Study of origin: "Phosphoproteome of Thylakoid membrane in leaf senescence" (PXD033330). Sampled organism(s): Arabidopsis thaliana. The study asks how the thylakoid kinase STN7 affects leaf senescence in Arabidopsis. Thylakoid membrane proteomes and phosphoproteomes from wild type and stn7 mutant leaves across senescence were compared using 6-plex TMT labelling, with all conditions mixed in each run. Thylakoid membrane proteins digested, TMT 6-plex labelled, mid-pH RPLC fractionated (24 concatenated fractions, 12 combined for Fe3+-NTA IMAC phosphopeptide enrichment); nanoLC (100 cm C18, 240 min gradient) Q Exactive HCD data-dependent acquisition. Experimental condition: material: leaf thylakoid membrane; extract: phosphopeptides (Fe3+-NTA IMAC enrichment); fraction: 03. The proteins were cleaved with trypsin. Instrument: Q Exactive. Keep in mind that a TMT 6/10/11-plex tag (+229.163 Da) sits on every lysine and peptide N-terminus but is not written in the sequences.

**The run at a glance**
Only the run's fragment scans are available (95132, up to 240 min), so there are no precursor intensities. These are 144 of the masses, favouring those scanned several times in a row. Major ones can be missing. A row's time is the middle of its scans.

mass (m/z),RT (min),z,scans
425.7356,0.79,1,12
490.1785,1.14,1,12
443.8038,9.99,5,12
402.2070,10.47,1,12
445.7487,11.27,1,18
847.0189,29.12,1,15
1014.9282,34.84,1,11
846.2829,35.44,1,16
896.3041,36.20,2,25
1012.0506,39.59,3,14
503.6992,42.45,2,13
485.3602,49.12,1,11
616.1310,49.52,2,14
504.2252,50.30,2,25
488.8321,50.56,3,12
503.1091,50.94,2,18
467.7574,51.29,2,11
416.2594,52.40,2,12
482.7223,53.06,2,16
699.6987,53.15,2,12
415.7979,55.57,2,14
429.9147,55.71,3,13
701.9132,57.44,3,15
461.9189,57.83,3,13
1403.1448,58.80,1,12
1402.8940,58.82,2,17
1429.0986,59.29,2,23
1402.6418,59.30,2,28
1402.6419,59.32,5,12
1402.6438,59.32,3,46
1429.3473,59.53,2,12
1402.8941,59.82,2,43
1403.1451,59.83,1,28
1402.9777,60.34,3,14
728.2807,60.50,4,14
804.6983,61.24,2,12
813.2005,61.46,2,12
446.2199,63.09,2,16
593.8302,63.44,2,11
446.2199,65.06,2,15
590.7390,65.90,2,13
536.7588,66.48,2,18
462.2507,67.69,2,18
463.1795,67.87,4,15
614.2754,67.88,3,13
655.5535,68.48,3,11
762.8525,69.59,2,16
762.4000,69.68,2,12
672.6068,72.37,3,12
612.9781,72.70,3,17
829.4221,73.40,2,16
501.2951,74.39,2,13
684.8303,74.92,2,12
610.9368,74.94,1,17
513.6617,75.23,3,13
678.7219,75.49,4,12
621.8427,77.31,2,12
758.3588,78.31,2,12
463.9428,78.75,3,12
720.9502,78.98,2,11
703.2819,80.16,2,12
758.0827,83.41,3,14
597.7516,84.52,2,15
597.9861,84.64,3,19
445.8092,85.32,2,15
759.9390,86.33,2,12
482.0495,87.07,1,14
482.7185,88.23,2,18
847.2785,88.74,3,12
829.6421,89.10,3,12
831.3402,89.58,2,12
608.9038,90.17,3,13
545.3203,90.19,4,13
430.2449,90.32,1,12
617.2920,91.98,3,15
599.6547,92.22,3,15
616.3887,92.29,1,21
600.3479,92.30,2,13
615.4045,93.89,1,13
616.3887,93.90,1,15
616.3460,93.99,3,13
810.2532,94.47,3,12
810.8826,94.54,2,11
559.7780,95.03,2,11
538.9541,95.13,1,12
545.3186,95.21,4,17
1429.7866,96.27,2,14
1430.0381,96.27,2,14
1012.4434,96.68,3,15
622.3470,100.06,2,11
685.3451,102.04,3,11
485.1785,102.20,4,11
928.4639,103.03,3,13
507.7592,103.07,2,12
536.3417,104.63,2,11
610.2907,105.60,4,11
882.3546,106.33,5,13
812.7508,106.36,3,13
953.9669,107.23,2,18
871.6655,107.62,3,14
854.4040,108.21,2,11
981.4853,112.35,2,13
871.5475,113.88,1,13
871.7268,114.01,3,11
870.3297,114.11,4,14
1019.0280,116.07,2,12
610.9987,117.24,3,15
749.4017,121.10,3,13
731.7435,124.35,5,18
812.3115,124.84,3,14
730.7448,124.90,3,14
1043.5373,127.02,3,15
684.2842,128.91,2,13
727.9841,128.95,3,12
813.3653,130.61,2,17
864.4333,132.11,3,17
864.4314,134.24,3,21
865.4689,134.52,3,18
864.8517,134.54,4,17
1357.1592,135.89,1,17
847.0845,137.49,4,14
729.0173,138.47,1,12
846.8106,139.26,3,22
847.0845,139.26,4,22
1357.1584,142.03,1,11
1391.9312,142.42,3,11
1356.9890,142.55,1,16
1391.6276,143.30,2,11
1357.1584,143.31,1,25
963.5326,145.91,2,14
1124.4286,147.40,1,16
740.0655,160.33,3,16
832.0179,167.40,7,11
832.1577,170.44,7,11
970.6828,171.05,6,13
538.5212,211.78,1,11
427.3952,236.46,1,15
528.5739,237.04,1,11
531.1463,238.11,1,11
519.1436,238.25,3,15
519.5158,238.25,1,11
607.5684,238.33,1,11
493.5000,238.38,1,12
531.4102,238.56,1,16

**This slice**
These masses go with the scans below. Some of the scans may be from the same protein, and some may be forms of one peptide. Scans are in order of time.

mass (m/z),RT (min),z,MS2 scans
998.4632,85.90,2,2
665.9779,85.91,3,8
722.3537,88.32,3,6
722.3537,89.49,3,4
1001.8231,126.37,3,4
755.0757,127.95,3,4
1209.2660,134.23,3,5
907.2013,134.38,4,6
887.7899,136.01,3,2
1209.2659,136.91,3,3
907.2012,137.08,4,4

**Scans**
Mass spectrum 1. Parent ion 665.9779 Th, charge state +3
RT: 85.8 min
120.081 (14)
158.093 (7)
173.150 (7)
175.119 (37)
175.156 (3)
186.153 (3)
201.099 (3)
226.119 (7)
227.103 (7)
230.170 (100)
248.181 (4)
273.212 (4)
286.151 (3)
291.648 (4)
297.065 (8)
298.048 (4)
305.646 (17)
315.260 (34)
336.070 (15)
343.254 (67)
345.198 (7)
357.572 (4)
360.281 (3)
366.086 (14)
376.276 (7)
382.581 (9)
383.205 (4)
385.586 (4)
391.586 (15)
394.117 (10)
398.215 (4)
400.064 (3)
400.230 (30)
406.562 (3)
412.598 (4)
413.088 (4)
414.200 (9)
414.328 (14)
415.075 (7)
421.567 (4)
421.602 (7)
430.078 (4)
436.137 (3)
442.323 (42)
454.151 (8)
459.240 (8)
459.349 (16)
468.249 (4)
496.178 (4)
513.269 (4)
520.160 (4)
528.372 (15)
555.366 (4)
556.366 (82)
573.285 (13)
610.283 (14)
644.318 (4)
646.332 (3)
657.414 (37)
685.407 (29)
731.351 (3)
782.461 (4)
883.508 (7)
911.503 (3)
Candidate peptides:
* DNNASSFTRPTS(+79.97)SFR - 0.35
* DNNASSFTRPT(+79.97)SSFR - 0.20
* DNNASSFTRPTSS(+79.97)FR - 0.15
* DNNASS(+79.97)FTRPTSSFR - 0.10
* something unlisted - 0.20
Same sequence; the site is what is uncertain.
Protein: Rho-N domain-containing protein 1, chloroplastic (RHON1, Q94K75), if the peptide is right
Marked peaks, taking the likeliest candidate: 120.081 is Imm-F; 158.093 is y1-17; 175.119 is y1; 230.170 is cleaved tag; 345.198 is b1; 459.240 is b2; 573.285 is b3; 644.318 is b4; 731.351 is b5

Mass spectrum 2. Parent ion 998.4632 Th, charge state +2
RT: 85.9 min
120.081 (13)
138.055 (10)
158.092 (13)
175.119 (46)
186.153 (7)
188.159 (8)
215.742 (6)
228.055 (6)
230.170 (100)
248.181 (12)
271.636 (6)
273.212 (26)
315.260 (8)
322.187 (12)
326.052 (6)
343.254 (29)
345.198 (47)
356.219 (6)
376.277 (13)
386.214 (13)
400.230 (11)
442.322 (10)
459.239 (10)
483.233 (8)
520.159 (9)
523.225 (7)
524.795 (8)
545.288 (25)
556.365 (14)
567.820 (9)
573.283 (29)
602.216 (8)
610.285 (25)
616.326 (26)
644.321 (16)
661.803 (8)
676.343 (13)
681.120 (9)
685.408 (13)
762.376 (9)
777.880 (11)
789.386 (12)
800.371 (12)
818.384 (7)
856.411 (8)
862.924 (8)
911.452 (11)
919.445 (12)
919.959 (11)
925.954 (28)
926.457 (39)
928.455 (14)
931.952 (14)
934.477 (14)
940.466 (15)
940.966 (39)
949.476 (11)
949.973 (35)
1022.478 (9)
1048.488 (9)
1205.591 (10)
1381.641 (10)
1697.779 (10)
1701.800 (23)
Candidate peptides:
* DNNASSFTRPTS(+79.97)SFR - 0.40
* DNNASSFTRPTSS(+79.97)FR - 0.30
* DNNASSFTRPT(+79.97)SSFR - 0.20
Same sequence; the site is what is uncertain.
Protein: Rho-N domain-containing protein 1, chloroplastic (RHON1, Q94K75)
Marked peaks, taking the likeliest candidate: 120.081 is Imm-F; 158.092 is y1-17; 175.119 is y1; 230.170 is cleaved tag; 322.187 is y2; 345.198 is b1; 459.239 is b2; 545.288 is a3; 573.283 is b3; 616.326 is a4; 644.321 is b4; 676.343 is y6-98; 800.371 is b6-18; 818.384 is b6; 949.476 is precursor-98^2+; 1048.488 is b8-18

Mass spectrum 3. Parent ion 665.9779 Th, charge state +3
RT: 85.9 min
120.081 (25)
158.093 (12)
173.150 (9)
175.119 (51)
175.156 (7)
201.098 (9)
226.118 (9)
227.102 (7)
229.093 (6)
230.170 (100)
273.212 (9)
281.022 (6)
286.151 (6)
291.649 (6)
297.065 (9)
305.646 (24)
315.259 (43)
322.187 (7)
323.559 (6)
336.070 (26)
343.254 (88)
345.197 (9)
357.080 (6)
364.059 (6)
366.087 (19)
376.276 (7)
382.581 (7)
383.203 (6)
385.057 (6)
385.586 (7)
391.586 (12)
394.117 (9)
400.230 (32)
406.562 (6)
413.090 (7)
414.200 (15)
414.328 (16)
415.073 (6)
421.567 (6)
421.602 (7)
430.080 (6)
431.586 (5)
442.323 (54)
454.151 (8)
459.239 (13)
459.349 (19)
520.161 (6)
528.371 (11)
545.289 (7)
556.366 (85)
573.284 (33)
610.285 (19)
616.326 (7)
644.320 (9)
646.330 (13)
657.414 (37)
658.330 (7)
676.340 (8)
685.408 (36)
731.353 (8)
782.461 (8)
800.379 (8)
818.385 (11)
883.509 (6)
Candidate peptides:
* DNNASSFTRPTS(+79.97)SFR - 0.35
* DNNASSFTRPT(+79.97)SSFR - 0.25
* DNNASSFTRPTSS(+79.97)FR - 0.25
* DNNASSFT(+79.97)RPTSSFR - 0.10
Same sequence; the site is what is uncertain.
Protein: Rho-N domain-containing protein 1, chloroplastic (RHON1, Q94K75)
Marked peaks, taking the likeliest candidate: 120.081 is Imm-F; 158.093 is y1-17; 175.119 is y1; 230.170 is cleaved tag; 322.187 is y2; 345.197 is b1; 459.239 is b2; 545.289 is a3; 573.284 is b3; 616.326 is a4; 644.320 is b4; 676.340 is y6-98; 731.353 is b5; 800.379 is b6-18; 818.385 is b6

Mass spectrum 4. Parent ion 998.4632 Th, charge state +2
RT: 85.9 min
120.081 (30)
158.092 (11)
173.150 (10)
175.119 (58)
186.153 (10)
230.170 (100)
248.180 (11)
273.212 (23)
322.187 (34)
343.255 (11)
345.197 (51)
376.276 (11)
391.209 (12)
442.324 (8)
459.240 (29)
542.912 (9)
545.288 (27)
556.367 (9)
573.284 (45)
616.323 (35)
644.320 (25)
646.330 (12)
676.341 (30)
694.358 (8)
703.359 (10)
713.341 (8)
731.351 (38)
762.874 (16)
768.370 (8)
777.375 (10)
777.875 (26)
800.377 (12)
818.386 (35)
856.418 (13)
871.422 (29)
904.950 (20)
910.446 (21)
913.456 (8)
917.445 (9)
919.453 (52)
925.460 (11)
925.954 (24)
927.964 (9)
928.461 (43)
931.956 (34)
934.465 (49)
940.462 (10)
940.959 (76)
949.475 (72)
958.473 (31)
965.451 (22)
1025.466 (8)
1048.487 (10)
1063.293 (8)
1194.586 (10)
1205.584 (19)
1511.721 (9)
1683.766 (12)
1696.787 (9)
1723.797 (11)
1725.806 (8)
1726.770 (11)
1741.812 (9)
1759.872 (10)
Candidate peptides:
* DNNASSFTRPTSS(+79.97)FR - 0.80
* DNNASSFTRPTS(+79.97)SFR - 0.10
Same sequence; the site is what is uncertain.
Protein: Rho-N domain-containing protein 1, chloroplastic (RHON1, Q94K75)
Marked peaks, taking the likeliest candidate: 120.081 is Imm-F; 158.092 is y1-17; 175.119 is y1; 230.170 is cleaved tag; 322.187 is y2; 345.197 is b1; 391.209 is y3-98; 459.240 is b2; 545.288 is a3; 573.284 is b3; 616.323 is a4; 644.320 is b4; 676.341 is y6-98; 703.359 is a5; 713.341 is b5-18; 731.351 is b5; 777.375 is y14-98^2+; 800.377 is b6-18; 818.386 is b6; 949.475 is precursor-98^2+; 965.451 is b7; 1048.487 is b8-18; 1205.584 is b9-17

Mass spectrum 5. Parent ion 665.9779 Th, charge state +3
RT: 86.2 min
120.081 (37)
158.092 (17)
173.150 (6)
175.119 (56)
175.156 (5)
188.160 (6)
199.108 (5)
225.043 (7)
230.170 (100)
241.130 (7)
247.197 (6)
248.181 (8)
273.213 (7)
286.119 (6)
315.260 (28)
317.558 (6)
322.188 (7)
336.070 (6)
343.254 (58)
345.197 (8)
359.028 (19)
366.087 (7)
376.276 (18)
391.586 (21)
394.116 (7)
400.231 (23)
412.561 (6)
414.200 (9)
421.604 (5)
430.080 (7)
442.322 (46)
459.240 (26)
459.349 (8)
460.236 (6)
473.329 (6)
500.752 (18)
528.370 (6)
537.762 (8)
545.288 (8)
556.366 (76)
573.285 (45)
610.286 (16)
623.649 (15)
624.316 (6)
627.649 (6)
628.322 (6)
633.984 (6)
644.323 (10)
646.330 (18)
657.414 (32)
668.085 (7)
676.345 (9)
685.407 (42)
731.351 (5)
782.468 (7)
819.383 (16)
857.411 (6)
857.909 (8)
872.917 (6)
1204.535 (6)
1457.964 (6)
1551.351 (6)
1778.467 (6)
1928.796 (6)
Candidate peptides:
* DNNASSFTRPTS(+79.97)SFR - 0.30
* DNNASSFTRPT(+79.97)SSFR - 0.25
* DNNASSFTRPTSS(+79.97)FR - 0.25
* DNNASS(+79.97)FTRPTSSFR - 0.15
Same sequence; the site is what is uncertain.
Protein: Rho-N domain-containing protein 1, chloroplastic (RHON1, Q94K75)
Marked peaks, taking the likeliest candidate: 120.081 is Imm-F; 158.092 is y1-17; 175.119 is y1; 230.170 is cleaved tag; 322.188 is y2; 345.197 is b1; 459.240 is b2; 545.288 is a3; 573.285 is b3; 644.323 is b4; 676.345 is y6-98; 731.351 is b5

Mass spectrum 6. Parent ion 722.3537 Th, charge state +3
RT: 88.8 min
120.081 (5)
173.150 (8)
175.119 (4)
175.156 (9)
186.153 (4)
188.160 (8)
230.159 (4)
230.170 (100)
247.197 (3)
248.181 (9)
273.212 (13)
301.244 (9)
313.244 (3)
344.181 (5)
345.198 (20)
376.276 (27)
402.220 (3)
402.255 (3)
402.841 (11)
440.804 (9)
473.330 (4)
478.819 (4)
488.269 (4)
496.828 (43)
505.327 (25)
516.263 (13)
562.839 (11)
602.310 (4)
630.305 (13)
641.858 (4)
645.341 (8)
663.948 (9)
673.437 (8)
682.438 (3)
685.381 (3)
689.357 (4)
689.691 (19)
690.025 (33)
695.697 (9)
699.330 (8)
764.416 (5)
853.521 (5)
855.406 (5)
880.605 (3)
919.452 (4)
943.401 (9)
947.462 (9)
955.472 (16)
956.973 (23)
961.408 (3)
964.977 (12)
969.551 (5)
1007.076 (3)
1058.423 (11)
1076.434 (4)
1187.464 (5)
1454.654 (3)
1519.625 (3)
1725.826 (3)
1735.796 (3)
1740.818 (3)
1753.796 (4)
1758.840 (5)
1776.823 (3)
Candidate peptides:
* DGNNS(+79.97)EDDEFKK - 0.99
Protein: Uncharacterized protein (AXX17_At3g31880, A0A178VBF3)
Marked peaks: 120.081 is Imm-F; 230.170 is cleaved tag; 345.198 is b1; 376.276 is y1; 402.220 is b2; 440.804 is y3^2+; 488.269 is a3; 505.327 is y4^2+; 516.263 is b3; 562.839 is y5^2+; 602.310 is a4; 630.305 is b4; 689.691 is precursor-98^3+; 690.025 is precursor-98^3+ isotope; 699.330 is b5-98; 880.605 is y3; 943.401 is b7-98; 1058.423 is b8-98; 1187.464 is b9-98

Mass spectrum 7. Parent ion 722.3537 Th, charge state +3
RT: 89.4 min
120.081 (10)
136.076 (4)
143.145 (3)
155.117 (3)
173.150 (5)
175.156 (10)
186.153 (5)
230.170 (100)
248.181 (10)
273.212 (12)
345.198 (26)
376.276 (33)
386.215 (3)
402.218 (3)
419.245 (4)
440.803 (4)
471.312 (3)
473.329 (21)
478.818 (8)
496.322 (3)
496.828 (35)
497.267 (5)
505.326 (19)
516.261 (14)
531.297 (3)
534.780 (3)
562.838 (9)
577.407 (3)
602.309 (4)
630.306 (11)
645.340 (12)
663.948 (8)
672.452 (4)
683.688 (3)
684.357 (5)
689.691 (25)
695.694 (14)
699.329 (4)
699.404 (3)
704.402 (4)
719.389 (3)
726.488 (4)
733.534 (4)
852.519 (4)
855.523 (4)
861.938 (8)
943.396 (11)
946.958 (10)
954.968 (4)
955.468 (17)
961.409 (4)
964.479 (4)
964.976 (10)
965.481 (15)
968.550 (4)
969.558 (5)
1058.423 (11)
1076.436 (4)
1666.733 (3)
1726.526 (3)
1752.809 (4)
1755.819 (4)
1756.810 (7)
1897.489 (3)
Same precursor as scan 6. Recurring here: scan 6's b1, b2, b3, b4, y1, y3^2+, y4^2+ and y5^2+.
Candidate peptides:
* DGNNS(+79.97)EDDEFKK - 0.99
Protein: Uncharacterized protein (AXX17_At3g31880, A0A178VBF3)
Marked peaks: 120.081 is Imm-F; 230.170 is cleaved tag; 345.198 is b1; 376.276 is y1; 402.218 is b2; 440.803 is y3^2+; 496.322 is y4-18^2+; 505.326 is y4^2+; 516.261 is b3; 562.838 is y5^2+; 602.309 is a4; 630.306 is b4; 689.691 is precursor-98^3+; 699.329 is b5-98; 719.389 is y8-98^2+; 733.534 is y2; 861.938 is y11-98^2+; 943.396 is b7-98; 1058.423 is b8-98

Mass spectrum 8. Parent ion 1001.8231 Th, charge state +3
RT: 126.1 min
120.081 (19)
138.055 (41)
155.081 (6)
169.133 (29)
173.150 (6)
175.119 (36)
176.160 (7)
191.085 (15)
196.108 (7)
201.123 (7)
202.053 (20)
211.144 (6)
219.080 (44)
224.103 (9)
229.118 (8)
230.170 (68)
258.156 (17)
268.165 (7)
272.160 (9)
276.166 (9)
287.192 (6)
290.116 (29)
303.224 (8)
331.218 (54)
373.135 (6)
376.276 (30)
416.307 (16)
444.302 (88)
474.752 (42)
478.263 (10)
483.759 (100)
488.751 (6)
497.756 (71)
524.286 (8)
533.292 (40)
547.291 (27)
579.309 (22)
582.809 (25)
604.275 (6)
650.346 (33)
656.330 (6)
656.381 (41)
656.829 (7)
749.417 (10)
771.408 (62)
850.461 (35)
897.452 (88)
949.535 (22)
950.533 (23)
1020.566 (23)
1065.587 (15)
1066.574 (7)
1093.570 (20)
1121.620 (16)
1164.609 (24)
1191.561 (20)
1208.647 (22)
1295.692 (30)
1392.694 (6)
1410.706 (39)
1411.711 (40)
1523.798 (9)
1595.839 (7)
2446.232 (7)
Candidate peptides:
* TIPDDGS(+79.97)PVAM(+15.99)AIDSSTAVTVATTTTR - 0.99
Protein: FIP2 (AXX17_At4g20130, A0A178UUN7)
Marked peaks: 175.119 is y1; 191.085 is internal AM(+15.99)-28; 201.123 is internal VT; 211.144 is internal IP; 219.080 is internal AM(+15.99); 229.118 is internal ID; 230.170 is cleaved tag; 258.156 is y2-18; 268.165 is internal PVA; 272.160 is internal TAV; 276.166 is y2; 290.116 is internal AM(+15.99)A; 303.224 is a1; 331.218 is b1; 416.307 is a2; 444.302 is b2; 478.263 is y4; 579.309 is y5; 650.346 is y6; 656.381 is b4; 749.417 is y7; 771.408 is b5; 850.461 is y8; 897.452 is b7-98; 949.535 is y9; 950.533 is y9 isotope; 1020.566 is y10; 1093.570 is b9-98; 1121.620 is y11; 1164.609 is b10-98; 1191.561 is b9; 1208.647 is y12; 1295.692 is y13; 1392.694 is y14-18; 1410.706 is y14; 1411.711 is y14 isotope; 1523.798 is y15

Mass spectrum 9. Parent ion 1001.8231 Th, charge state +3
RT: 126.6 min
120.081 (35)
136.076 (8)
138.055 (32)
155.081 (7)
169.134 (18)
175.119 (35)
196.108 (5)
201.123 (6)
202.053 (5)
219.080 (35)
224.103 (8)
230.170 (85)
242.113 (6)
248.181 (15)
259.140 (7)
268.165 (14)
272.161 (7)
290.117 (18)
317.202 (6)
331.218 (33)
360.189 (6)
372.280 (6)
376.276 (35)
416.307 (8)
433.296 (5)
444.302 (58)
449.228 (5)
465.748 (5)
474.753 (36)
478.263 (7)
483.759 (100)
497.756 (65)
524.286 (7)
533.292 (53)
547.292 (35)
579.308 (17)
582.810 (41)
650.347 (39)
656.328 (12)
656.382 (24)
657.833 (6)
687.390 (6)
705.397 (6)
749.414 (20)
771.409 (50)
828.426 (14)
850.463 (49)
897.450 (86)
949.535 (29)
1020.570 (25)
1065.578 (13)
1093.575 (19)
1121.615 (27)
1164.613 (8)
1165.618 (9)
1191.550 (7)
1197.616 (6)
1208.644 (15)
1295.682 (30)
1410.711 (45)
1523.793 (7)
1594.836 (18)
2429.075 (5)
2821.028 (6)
The same precursor as scan 8 and at about the same time. The peaks in common include that scan's y8, y9, y10, y11, y12, y13, y14 and y15.
Candidate peptides:
* TIPDDGS(+79.97)PVAM(+15.99)AIDSSTAVTVATTTTR - 0.99
Protein: FIP2 (AXX17_At4g20130, A0A178UUN7)
Marked peaks: 175.119 is y1; 201.123 is internal VT; 219.080 is internal AM(+15.99); 230.170 is cleaved tag; 259.140 is y2-17; 268.165 is internal PVA; 272.161 is internal TAV; 290.117 is internal AM(+15.99)A; 331.218 is b1; 360.189 is y3-17; 416.307 is a2; 444.302 is b2; 478.263 is y4; 579.308 is y5; 650.347 is y6; 656.382 is b4; 749.414 is y7; 771.409 is b5; 828.426 is b6; 850.463 is y8; 897.450 is b7-98; 949.535 is y9; 1020.570 is y10; 1093.575 is b9-98; 1121.615 is y11; 1164.613 is b10-98; 1165.618 is b10-98 isotope; 1191.550 is b9; 1208.644 is y12; 1295.682 is y13; 1410.711 is y14; 1523.793 is y15; 1594.836 is y16

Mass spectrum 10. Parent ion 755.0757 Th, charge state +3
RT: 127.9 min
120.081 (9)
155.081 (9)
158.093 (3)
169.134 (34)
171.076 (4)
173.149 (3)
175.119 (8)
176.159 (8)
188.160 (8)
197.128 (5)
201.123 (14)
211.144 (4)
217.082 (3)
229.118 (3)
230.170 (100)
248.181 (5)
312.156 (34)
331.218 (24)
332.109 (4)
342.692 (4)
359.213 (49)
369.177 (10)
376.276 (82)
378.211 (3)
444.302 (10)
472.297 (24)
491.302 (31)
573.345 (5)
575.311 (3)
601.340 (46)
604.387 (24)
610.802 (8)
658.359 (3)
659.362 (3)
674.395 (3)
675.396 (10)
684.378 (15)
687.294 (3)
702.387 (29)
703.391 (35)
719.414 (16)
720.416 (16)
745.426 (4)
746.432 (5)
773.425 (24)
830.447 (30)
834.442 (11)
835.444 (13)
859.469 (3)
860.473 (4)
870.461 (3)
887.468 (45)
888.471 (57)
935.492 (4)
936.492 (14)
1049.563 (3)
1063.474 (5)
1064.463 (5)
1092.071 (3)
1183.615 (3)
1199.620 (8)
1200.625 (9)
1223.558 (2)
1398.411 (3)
Candidate peptides:
* EELTRPIQEAM(+15.99)EFIRR - 0.80
* something unlisted - 0.20
Protein: Homeobox protein knotted-1-like 1 (KNAT1, P46639), if the peptide is right
Marked peaks: 120.081 is Imm-F; 158.093 is y1-17; 175.119 is y1; 230.170 is cleaved tag; 331.218 is y2; 359.213 is b1; 444.302 is y3; 573.345 is a3; 601.340 is b3; 674.395 is a4; 684.378 is b4-18; 702.387 is b4; 703.391 is y5-17; 720.416 is y5

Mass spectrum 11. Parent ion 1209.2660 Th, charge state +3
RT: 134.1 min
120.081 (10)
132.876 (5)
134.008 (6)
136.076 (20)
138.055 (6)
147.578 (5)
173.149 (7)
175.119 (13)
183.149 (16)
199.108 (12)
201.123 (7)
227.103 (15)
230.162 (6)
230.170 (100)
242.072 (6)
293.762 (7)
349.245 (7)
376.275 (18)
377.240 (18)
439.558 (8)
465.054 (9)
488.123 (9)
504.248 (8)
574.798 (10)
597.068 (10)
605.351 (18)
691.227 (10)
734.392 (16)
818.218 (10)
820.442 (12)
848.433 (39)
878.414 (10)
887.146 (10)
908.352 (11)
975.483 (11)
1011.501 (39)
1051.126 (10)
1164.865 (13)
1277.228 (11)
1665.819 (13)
Candidate peptides:
* FVEENYPLPEQPEPLSEDDS(+79.97)VKELQR - 0.40
* FVEENYPLPEQPEPLS(+79.97)EDDSVKELQR - 0.20
* something unlisted - 0.40
Same sequence; the site is what is uncertain.
Protein: Protein FORGETTER 1 (FGT1, F4IF36), if the peptide is right
Marked peaks, taking the likeliest candidate: 120.081 is Imm-F; 136.076 is Imm-Y; 175.119 is y1; 230.170 is cleaved tag; 349.245 is a1; 377.240 is b1; 605.351 is b3; 734.392 is b4; 820.442 is a5; 848.433 is b5; 1011.501 is b6

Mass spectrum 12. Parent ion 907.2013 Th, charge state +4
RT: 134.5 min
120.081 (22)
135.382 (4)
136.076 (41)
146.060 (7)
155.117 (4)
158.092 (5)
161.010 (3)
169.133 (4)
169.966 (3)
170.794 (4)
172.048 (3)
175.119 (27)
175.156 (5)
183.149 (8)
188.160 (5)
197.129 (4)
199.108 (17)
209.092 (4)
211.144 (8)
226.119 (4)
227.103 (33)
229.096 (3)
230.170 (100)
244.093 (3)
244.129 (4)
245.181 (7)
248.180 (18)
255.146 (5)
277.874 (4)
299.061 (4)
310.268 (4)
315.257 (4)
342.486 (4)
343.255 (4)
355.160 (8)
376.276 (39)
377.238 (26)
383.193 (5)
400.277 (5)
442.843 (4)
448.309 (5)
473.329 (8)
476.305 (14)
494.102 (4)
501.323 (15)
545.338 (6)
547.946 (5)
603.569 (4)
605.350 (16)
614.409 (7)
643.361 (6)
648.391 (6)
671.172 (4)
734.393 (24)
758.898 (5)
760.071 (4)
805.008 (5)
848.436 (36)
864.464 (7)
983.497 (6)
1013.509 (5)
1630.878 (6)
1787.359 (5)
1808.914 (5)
Candidate peptides:
* FVEENYPLPEQPEPLS(+79.97)EDDSVKELQR - 0.45
* FVEENYPLPEQPEPLSEDDS(+79.97)VKELQR - 0.40
* something unlisted - 0.15
Same sequence; the site is what is uncertain.
Protein: Protein FORGETTER 1 (FGT1, F4IF36)
Marked peaks, taking the likeliest candidate: 120.081 is Imm-F; 136.076 is Imm-Y; 158.092 is y1-17; 175.119 is y1; 230.170 is cleaved tag; 355.160 is internal PEQ; 377.238 is b1; 448.309 is a2; 476.305 is b2; 501.323 is y6^2+; 605.350 is b3; 734.393 is b4; 758.898 is y11-98^2+; 848.436 is b5

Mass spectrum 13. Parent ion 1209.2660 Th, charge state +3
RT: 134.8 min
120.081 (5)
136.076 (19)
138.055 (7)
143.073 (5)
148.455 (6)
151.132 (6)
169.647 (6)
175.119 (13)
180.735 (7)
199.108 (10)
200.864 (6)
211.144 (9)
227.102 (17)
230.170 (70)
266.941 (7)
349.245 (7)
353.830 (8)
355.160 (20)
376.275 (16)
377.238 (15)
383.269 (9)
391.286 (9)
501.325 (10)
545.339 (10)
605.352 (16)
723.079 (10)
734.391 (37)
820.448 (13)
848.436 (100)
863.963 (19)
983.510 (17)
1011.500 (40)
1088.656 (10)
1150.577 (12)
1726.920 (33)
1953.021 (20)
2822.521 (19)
Candidate peptides:
* FVEENYPLPEQPEPLS(+79.97)EDDSVKELQR - 0.75
* FVEENYPLPEQPEPLSEDDS(+79.97)VKELQR - 0.10
Same sequence; the site is what is uncertain.
Protein: Protein FORGETTER 1 (FGT1, F4IF36)
Marked peaks, taking the likeliest candidate: 120.081 is Imm-F; 136.076 is Imm-Y; 175.119 is y1; 199.108 is internal PE-28; 211.144 is internal PL; 227.102 is internal PE; 230.170 is cleaved tag; 349.245 is a1; 355.160 is internal PEQ; 377.238 is b1; 501.325 is y6^2+; 605.352 is b3; 734.391 is b4; 848.436 is b5; 863.963 is y13-98^2+; 983.510 is a6; 1011.500 is b6; 1088.656 is y7; 1726.920 is y13-98; 1953.021 is y15-98

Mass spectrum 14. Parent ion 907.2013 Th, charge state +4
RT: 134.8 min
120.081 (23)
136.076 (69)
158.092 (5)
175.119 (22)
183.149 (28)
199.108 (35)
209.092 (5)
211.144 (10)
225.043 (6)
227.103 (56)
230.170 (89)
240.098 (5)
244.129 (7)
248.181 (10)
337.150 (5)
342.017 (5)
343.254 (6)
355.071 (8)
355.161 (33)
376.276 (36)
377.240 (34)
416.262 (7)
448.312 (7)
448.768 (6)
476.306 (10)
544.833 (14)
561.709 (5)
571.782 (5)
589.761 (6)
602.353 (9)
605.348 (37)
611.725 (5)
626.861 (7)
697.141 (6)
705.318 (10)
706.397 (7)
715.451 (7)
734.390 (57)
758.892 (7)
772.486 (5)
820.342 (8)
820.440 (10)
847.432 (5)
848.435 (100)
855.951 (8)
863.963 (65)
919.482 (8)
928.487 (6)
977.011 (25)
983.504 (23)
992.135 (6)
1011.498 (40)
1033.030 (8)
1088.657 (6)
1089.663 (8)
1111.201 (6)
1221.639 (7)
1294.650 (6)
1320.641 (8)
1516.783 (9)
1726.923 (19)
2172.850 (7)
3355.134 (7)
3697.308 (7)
Candidate peptides:
* FVEENYPLPEQPEPLS(+79.97)EDDSVKELQR - 0.99
Protein: Protein FORGETTER 1 (FGT1, F4IF36)
Marked peaks: 120.081 is Imm-F; 136.076 is Imm-Y; 158.092 is y1-17; 175.119 is y1; 183.149 is internal PL-28; 199.108 is internal PE-28; 209.092 is internal PE-18; 211.144 is internal PL; 227.103 is internal PE; 230.170 is cleaved tag; 337.150 is internal PEQ-18; 355.161 is internal PEQ; 377.240 is b1; 416.262 is y3; 448.312 is a2; 476.306 is b2; 544.833 is y7^2+; 602.353 is y8^2+; 605.348 is b3; 706.397 is a4; 734.390 is b4; 758.892 is y11-98^2+; 820.440 is a5; 848.435 is b5; 863.963 is y13-98^2+; 928.487 is y14-98^2+; 977.011 is y15-98^2+; 983.504 is a6; 1011.498 is b6; 1088.657 is y7; 1089.663 is y7 isotope; 1221.639 is b8; 1516.783 is y11-98; 1726.923 is y13-98

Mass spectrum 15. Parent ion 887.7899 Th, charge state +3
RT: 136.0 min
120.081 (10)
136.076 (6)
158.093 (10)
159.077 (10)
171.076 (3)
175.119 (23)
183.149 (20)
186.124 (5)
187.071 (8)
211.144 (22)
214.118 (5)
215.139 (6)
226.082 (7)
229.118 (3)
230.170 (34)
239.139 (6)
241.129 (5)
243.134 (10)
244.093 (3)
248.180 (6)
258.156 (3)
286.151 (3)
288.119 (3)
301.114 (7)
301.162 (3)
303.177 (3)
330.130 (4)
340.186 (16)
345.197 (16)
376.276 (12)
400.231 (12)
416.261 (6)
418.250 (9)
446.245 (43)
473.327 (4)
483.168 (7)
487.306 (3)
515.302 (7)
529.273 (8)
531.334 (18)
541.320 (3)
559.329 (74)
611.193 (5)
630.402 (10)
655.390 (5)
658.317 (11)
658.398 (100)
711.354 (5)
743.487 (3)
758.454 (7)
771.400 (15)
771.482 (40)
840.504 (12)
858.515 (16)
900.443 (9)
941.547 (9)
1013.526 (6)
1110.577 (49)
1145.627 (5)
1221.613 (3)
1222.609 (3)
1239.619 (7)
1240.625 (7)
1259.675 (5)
Candidate peptides:
* DTIVLSTGENVEPLEIEEAAM(+15.99)R - 0.90
Protein: Long-chain-fatty-acid--[acyl-carrier-protein] ligase AEE15, chloroplastic (AAE15, Q8W471) (or a close relative)
Marked peaks: 158.093 is y1-17; 159.077 is internal TG; 175.119 is y1; 183.149 is internal PL-28; 186.124 is internal NV-28; 187.071 is internal GE; 211.144 is internal PL; 214.118 is internal NV; 215.139 is internal TI; 226.082 is internal EN-18; 229.118 is internal VE; 230.170 is cleaved tag; 243.134 is internal LE; 244.093 is internal EN; 258.156 is y2-64; 288.119 is internal TGE; 301.114 is internal GEN; 330.130 is internal EEA; 340.186 is internal EPL; 345.197 is b1; 400.231 is y4-64; 418.250 is a2; 446.245 is b2; 529.273 is y5-64; 531.334 is a3; 541.320 is b3-18; 559.329 is b3; 630.402 is a4; 658.317 is y6-64; 658.398 is b4; 711.354 is internal PLEIEE; 743.487 is a5; 771.400 is y7-64; 771.482 is b5; 840.504 is b6-18; 858.515 is b6; 900.443 is y8-64; 941.547 is b7-18; 1013.526 is y9-64; 1110.577 is y10-64; 1145.627 is b9; 1239.619 is y11-64; 1240.625 is y11-64 isotope; 1259.675 is b10

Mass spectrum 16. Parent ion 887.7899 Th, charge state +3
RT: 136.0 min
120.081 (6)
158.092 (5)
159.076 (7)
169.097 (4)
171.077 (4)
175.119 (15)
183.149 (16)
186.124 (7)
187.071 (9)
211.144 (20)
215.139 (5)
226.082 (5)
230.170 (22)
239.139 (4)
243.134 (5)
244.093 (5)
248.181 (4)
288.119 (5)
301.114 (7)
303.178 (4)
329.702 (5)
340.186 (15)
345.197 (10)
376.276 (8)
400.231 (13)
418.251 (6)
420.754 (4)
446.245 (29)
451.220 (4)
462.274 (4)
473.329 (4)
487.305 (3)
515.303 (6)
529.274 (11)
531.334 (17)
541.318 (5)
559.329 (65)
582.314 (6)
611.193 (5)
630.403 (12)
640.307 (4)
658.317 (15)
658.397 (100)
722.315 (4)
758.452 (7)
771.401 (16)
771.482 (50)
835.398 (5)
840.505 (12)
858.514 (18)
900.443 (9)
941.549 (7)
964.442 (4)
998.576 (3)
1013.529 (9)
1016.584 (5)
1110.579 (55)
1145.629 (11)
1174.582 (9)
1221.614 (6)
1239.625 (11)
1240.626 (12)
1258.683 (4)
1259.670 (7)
The same precursor as scan 15 and at about the same time. Recurring here: scan 15's b2, b3, b4, b5, b6, b9, b10 and y1.
Candidate peptides:
* DTIVLSTGENVEPLEIEEAAM(+15.99)R - 0.99
Protein: Long-chain-fatty-acid--[acyl-carrier-protein] ligase AEE15, chloroplastic (AAE15, Q8W471) (or a close relative)
Marked peaks: 158.092 is y1-17; 159.076 is internal TG; 175.119 is y1; 183.149 is internal PL-28; 187.071 is internal GE; 211.144 is internal PL; 215.139 is internal TI; 226.082 is internal EN-18; 230.170 is cleaved tag; 243.134 is internal LE; 244.093 is internal EN; 288.119 is internal TGE; 301.114 is internal GEN; 340.186 is internal EPL; 345.197 is b1; 400.231 is y4-64; 418.251 is a2; 446.245 is b2; 529.274 is y5-64; 531.334 is a3; 541.318 is b3-18; 559.329 is b3; 582.314 is internal PLEIE; 630.403 is a4; 658.317 is y6-64; 658.397 is b4; 722.315 is y6; 771.401 is y7-64; 771.482 is b5; 835.398 is y7; 840.505 is b6-18; 858.514 is b6; 900.443 is y8-64; 941.549 is b7-18; 964.442 is y8; 998.576 is b8-18; 1013.529 is y9-64; 1016.584 is b8; 1110.579 is y10-64; 1145.629 is b9; 1174.582 is y10; 1239.625 is y11-64; 1240.626 is y11-64 isotope; 1259.670 is b10

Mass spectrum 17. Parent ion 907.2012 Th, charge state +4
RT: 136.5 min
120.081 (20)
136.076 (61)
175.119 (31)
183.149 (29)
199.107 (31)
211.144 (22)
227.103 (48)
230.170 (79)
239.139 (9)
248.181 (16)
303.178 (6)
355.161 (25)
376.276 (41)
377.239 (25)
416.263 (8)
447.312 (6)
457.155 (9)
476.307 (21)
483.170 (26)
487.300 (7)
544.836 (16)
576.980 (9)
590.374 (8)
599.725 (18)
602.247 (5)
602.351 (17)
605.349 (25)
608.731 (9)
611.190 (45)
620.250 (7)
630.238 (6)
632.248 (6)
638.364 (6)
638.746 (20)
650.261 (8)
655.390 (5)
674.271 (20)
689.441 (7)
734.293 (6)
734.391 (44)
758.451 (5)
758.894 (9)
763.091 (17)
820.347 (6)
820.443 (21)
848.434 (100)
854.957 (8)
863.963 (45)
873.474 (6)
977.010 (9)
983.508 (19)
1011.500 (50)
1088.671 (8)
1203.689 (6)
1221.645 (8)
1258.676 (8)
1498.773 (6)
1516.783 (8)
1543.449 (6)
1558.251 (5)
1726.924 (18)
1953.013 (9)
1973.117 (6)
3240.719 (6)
The same precursor as scan 14, but 2 min later. Recurring here: scan 14's b5, b6, b8, y1, y3, y7, y7^2+ and y8^2+.
Candidate peptides:
* FVEENYPLPEQPEPLS(+79.97)EDDSVKELQR - 0.99
Protein: Protein FORGETTER 1 (FGT1, F4IF36)
Marked peaks: 120.081 is Imm-F; 136.076 is Imm-Y; 175.119 is y1; 183.149 is internal PL-28; 199.107 is internal PE-28; 211.144 is internal PL; 227.103 is internal PE; 230.170 is cleaved tag; 303.178 is y2; 355.161 is internal PEQ; 377.239 is b1; 416.263 is y3; 476.307 is b2; 544.836 is y7^2+; 602.351 is y8^2+; 605.349 is b3; 734.391 is b4; 758.894 is y11-98^2+; 820.443 is a5; 848.434 is b5; 863.963 is y13-98^2+; 977.010 is y15-98^2+; 983.508 is a6; 1011.500 is b6; 1088.671 is y7; 1203.689 is y8; 1221.645 is b8; 1516.783 is y11-98; 1726.924 is y13-98; 1953.013 is y15-98

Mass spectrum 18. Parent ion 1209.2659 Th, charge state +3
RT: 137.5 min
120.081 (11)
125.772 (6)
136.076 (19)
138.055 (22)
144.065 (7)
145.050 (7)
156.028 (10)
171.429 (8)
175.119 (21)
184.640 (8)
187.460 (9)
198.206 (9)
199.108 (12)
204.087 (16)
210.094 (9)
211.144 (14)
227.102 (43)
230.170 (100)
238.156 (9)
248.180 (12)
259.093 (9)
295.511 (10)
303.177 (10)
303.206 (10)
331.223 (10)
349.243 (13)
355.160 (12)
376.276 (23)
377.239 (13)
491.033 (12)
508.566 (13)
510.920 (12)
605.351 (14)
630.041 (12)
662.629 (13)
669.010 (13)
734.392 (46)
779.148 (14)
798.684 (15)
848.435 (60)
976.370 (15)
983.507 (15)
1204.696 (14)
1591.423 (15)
Candidate peptides:
* FVEENYPLPEQPEPLSEDDS(+79.97)VKELQR - 0.30
* FVEENY(+79.97)PLPEQPEPLSEDDSVKELQR - 0.15
* FVEENYPLPEQPEPLS(+79.97)EDDSVKELQR - 0.15
* something unlisted - 0.40
Same sequence; the site is what is uncertain.
Protein: Protein FORGETTER 1 (FGT1, F4IF36), if the peptide is right
Marked peaks, taking the likeliest candidate: 120.081 is Imm-F; 136.076 is Imm-Y; 175.119 is y1; 230.170 is cleaved tag; 303.177 is y2; 349.243 is a1; 355.160 is internal PEQ; 377.239 is b1; 605.351 is b3; 734.392 is b4; 848.435 is b5

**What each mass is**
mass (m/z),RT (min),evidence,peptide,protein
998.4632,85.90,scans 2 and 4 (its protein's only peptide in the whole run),DNNASSFTRPTSS(+79.97)FR (site uncertain),RHON1 (rests on one peptide)
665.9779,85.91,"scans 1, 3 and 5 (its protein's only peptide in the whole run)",DNNASSFTRPTS(+79.97)SFR (only a guess),"RHON1, if the peptide is right (rests on one peptide)"
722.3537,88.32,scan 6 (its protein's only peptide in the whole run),DGNNS(+79.97)EDDEFKK,Uncharacterized protein (A0A178VBF3) (rests on one peptide)
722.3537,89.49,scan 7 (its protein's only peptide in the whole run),DGNNS(+79.97)EDDEFKK,Uncharacterized protein (A0A178VBF3) (rests on one peptide)
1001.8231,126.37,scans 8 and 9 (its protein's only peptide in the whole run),TIPDDGS(+79.97)PVAM(+15.99)AIDSSTAVTVATTTTR,FIP2 (A0A178UUN7) (rests on one peptide)
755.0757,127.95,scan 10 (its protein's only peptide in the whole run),EELTRPIQEAM(+15.99)EFIRR (uncertain),"KNAT1, if the peptide is right (rests on one peptide)"
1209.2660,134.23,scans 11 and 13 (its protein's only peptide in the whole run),FVEENYPLPEQPEPLS(+79.97)EDDSVKELQR (site uncertain),FGT1 (rests on one peptide)
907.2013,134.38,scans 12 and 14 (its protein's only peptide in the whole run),FVEENYPLPEQPEPLS(+79.97)EDDSVKELQR,FGT1 (rests on one peptide)
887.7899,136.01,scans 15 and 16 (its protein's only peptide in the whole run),DTIVLSTGENVEPLEIEEAAM(+15.99)R,AAE15 (or a close relative) (rests on one peptide)
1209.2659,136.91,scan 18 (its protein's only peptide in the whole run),FVEENYPLPEQPEPLSEDDS(+79.97)VKELQR (only a guess),"FGT1, if the peptide is right (rests on one peptide)"
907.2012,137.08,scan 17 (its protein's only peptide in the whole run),FVEENYPLPEQPEPLS(+79.97)EDDSVKELQR,FGT1 (rests on one peptide)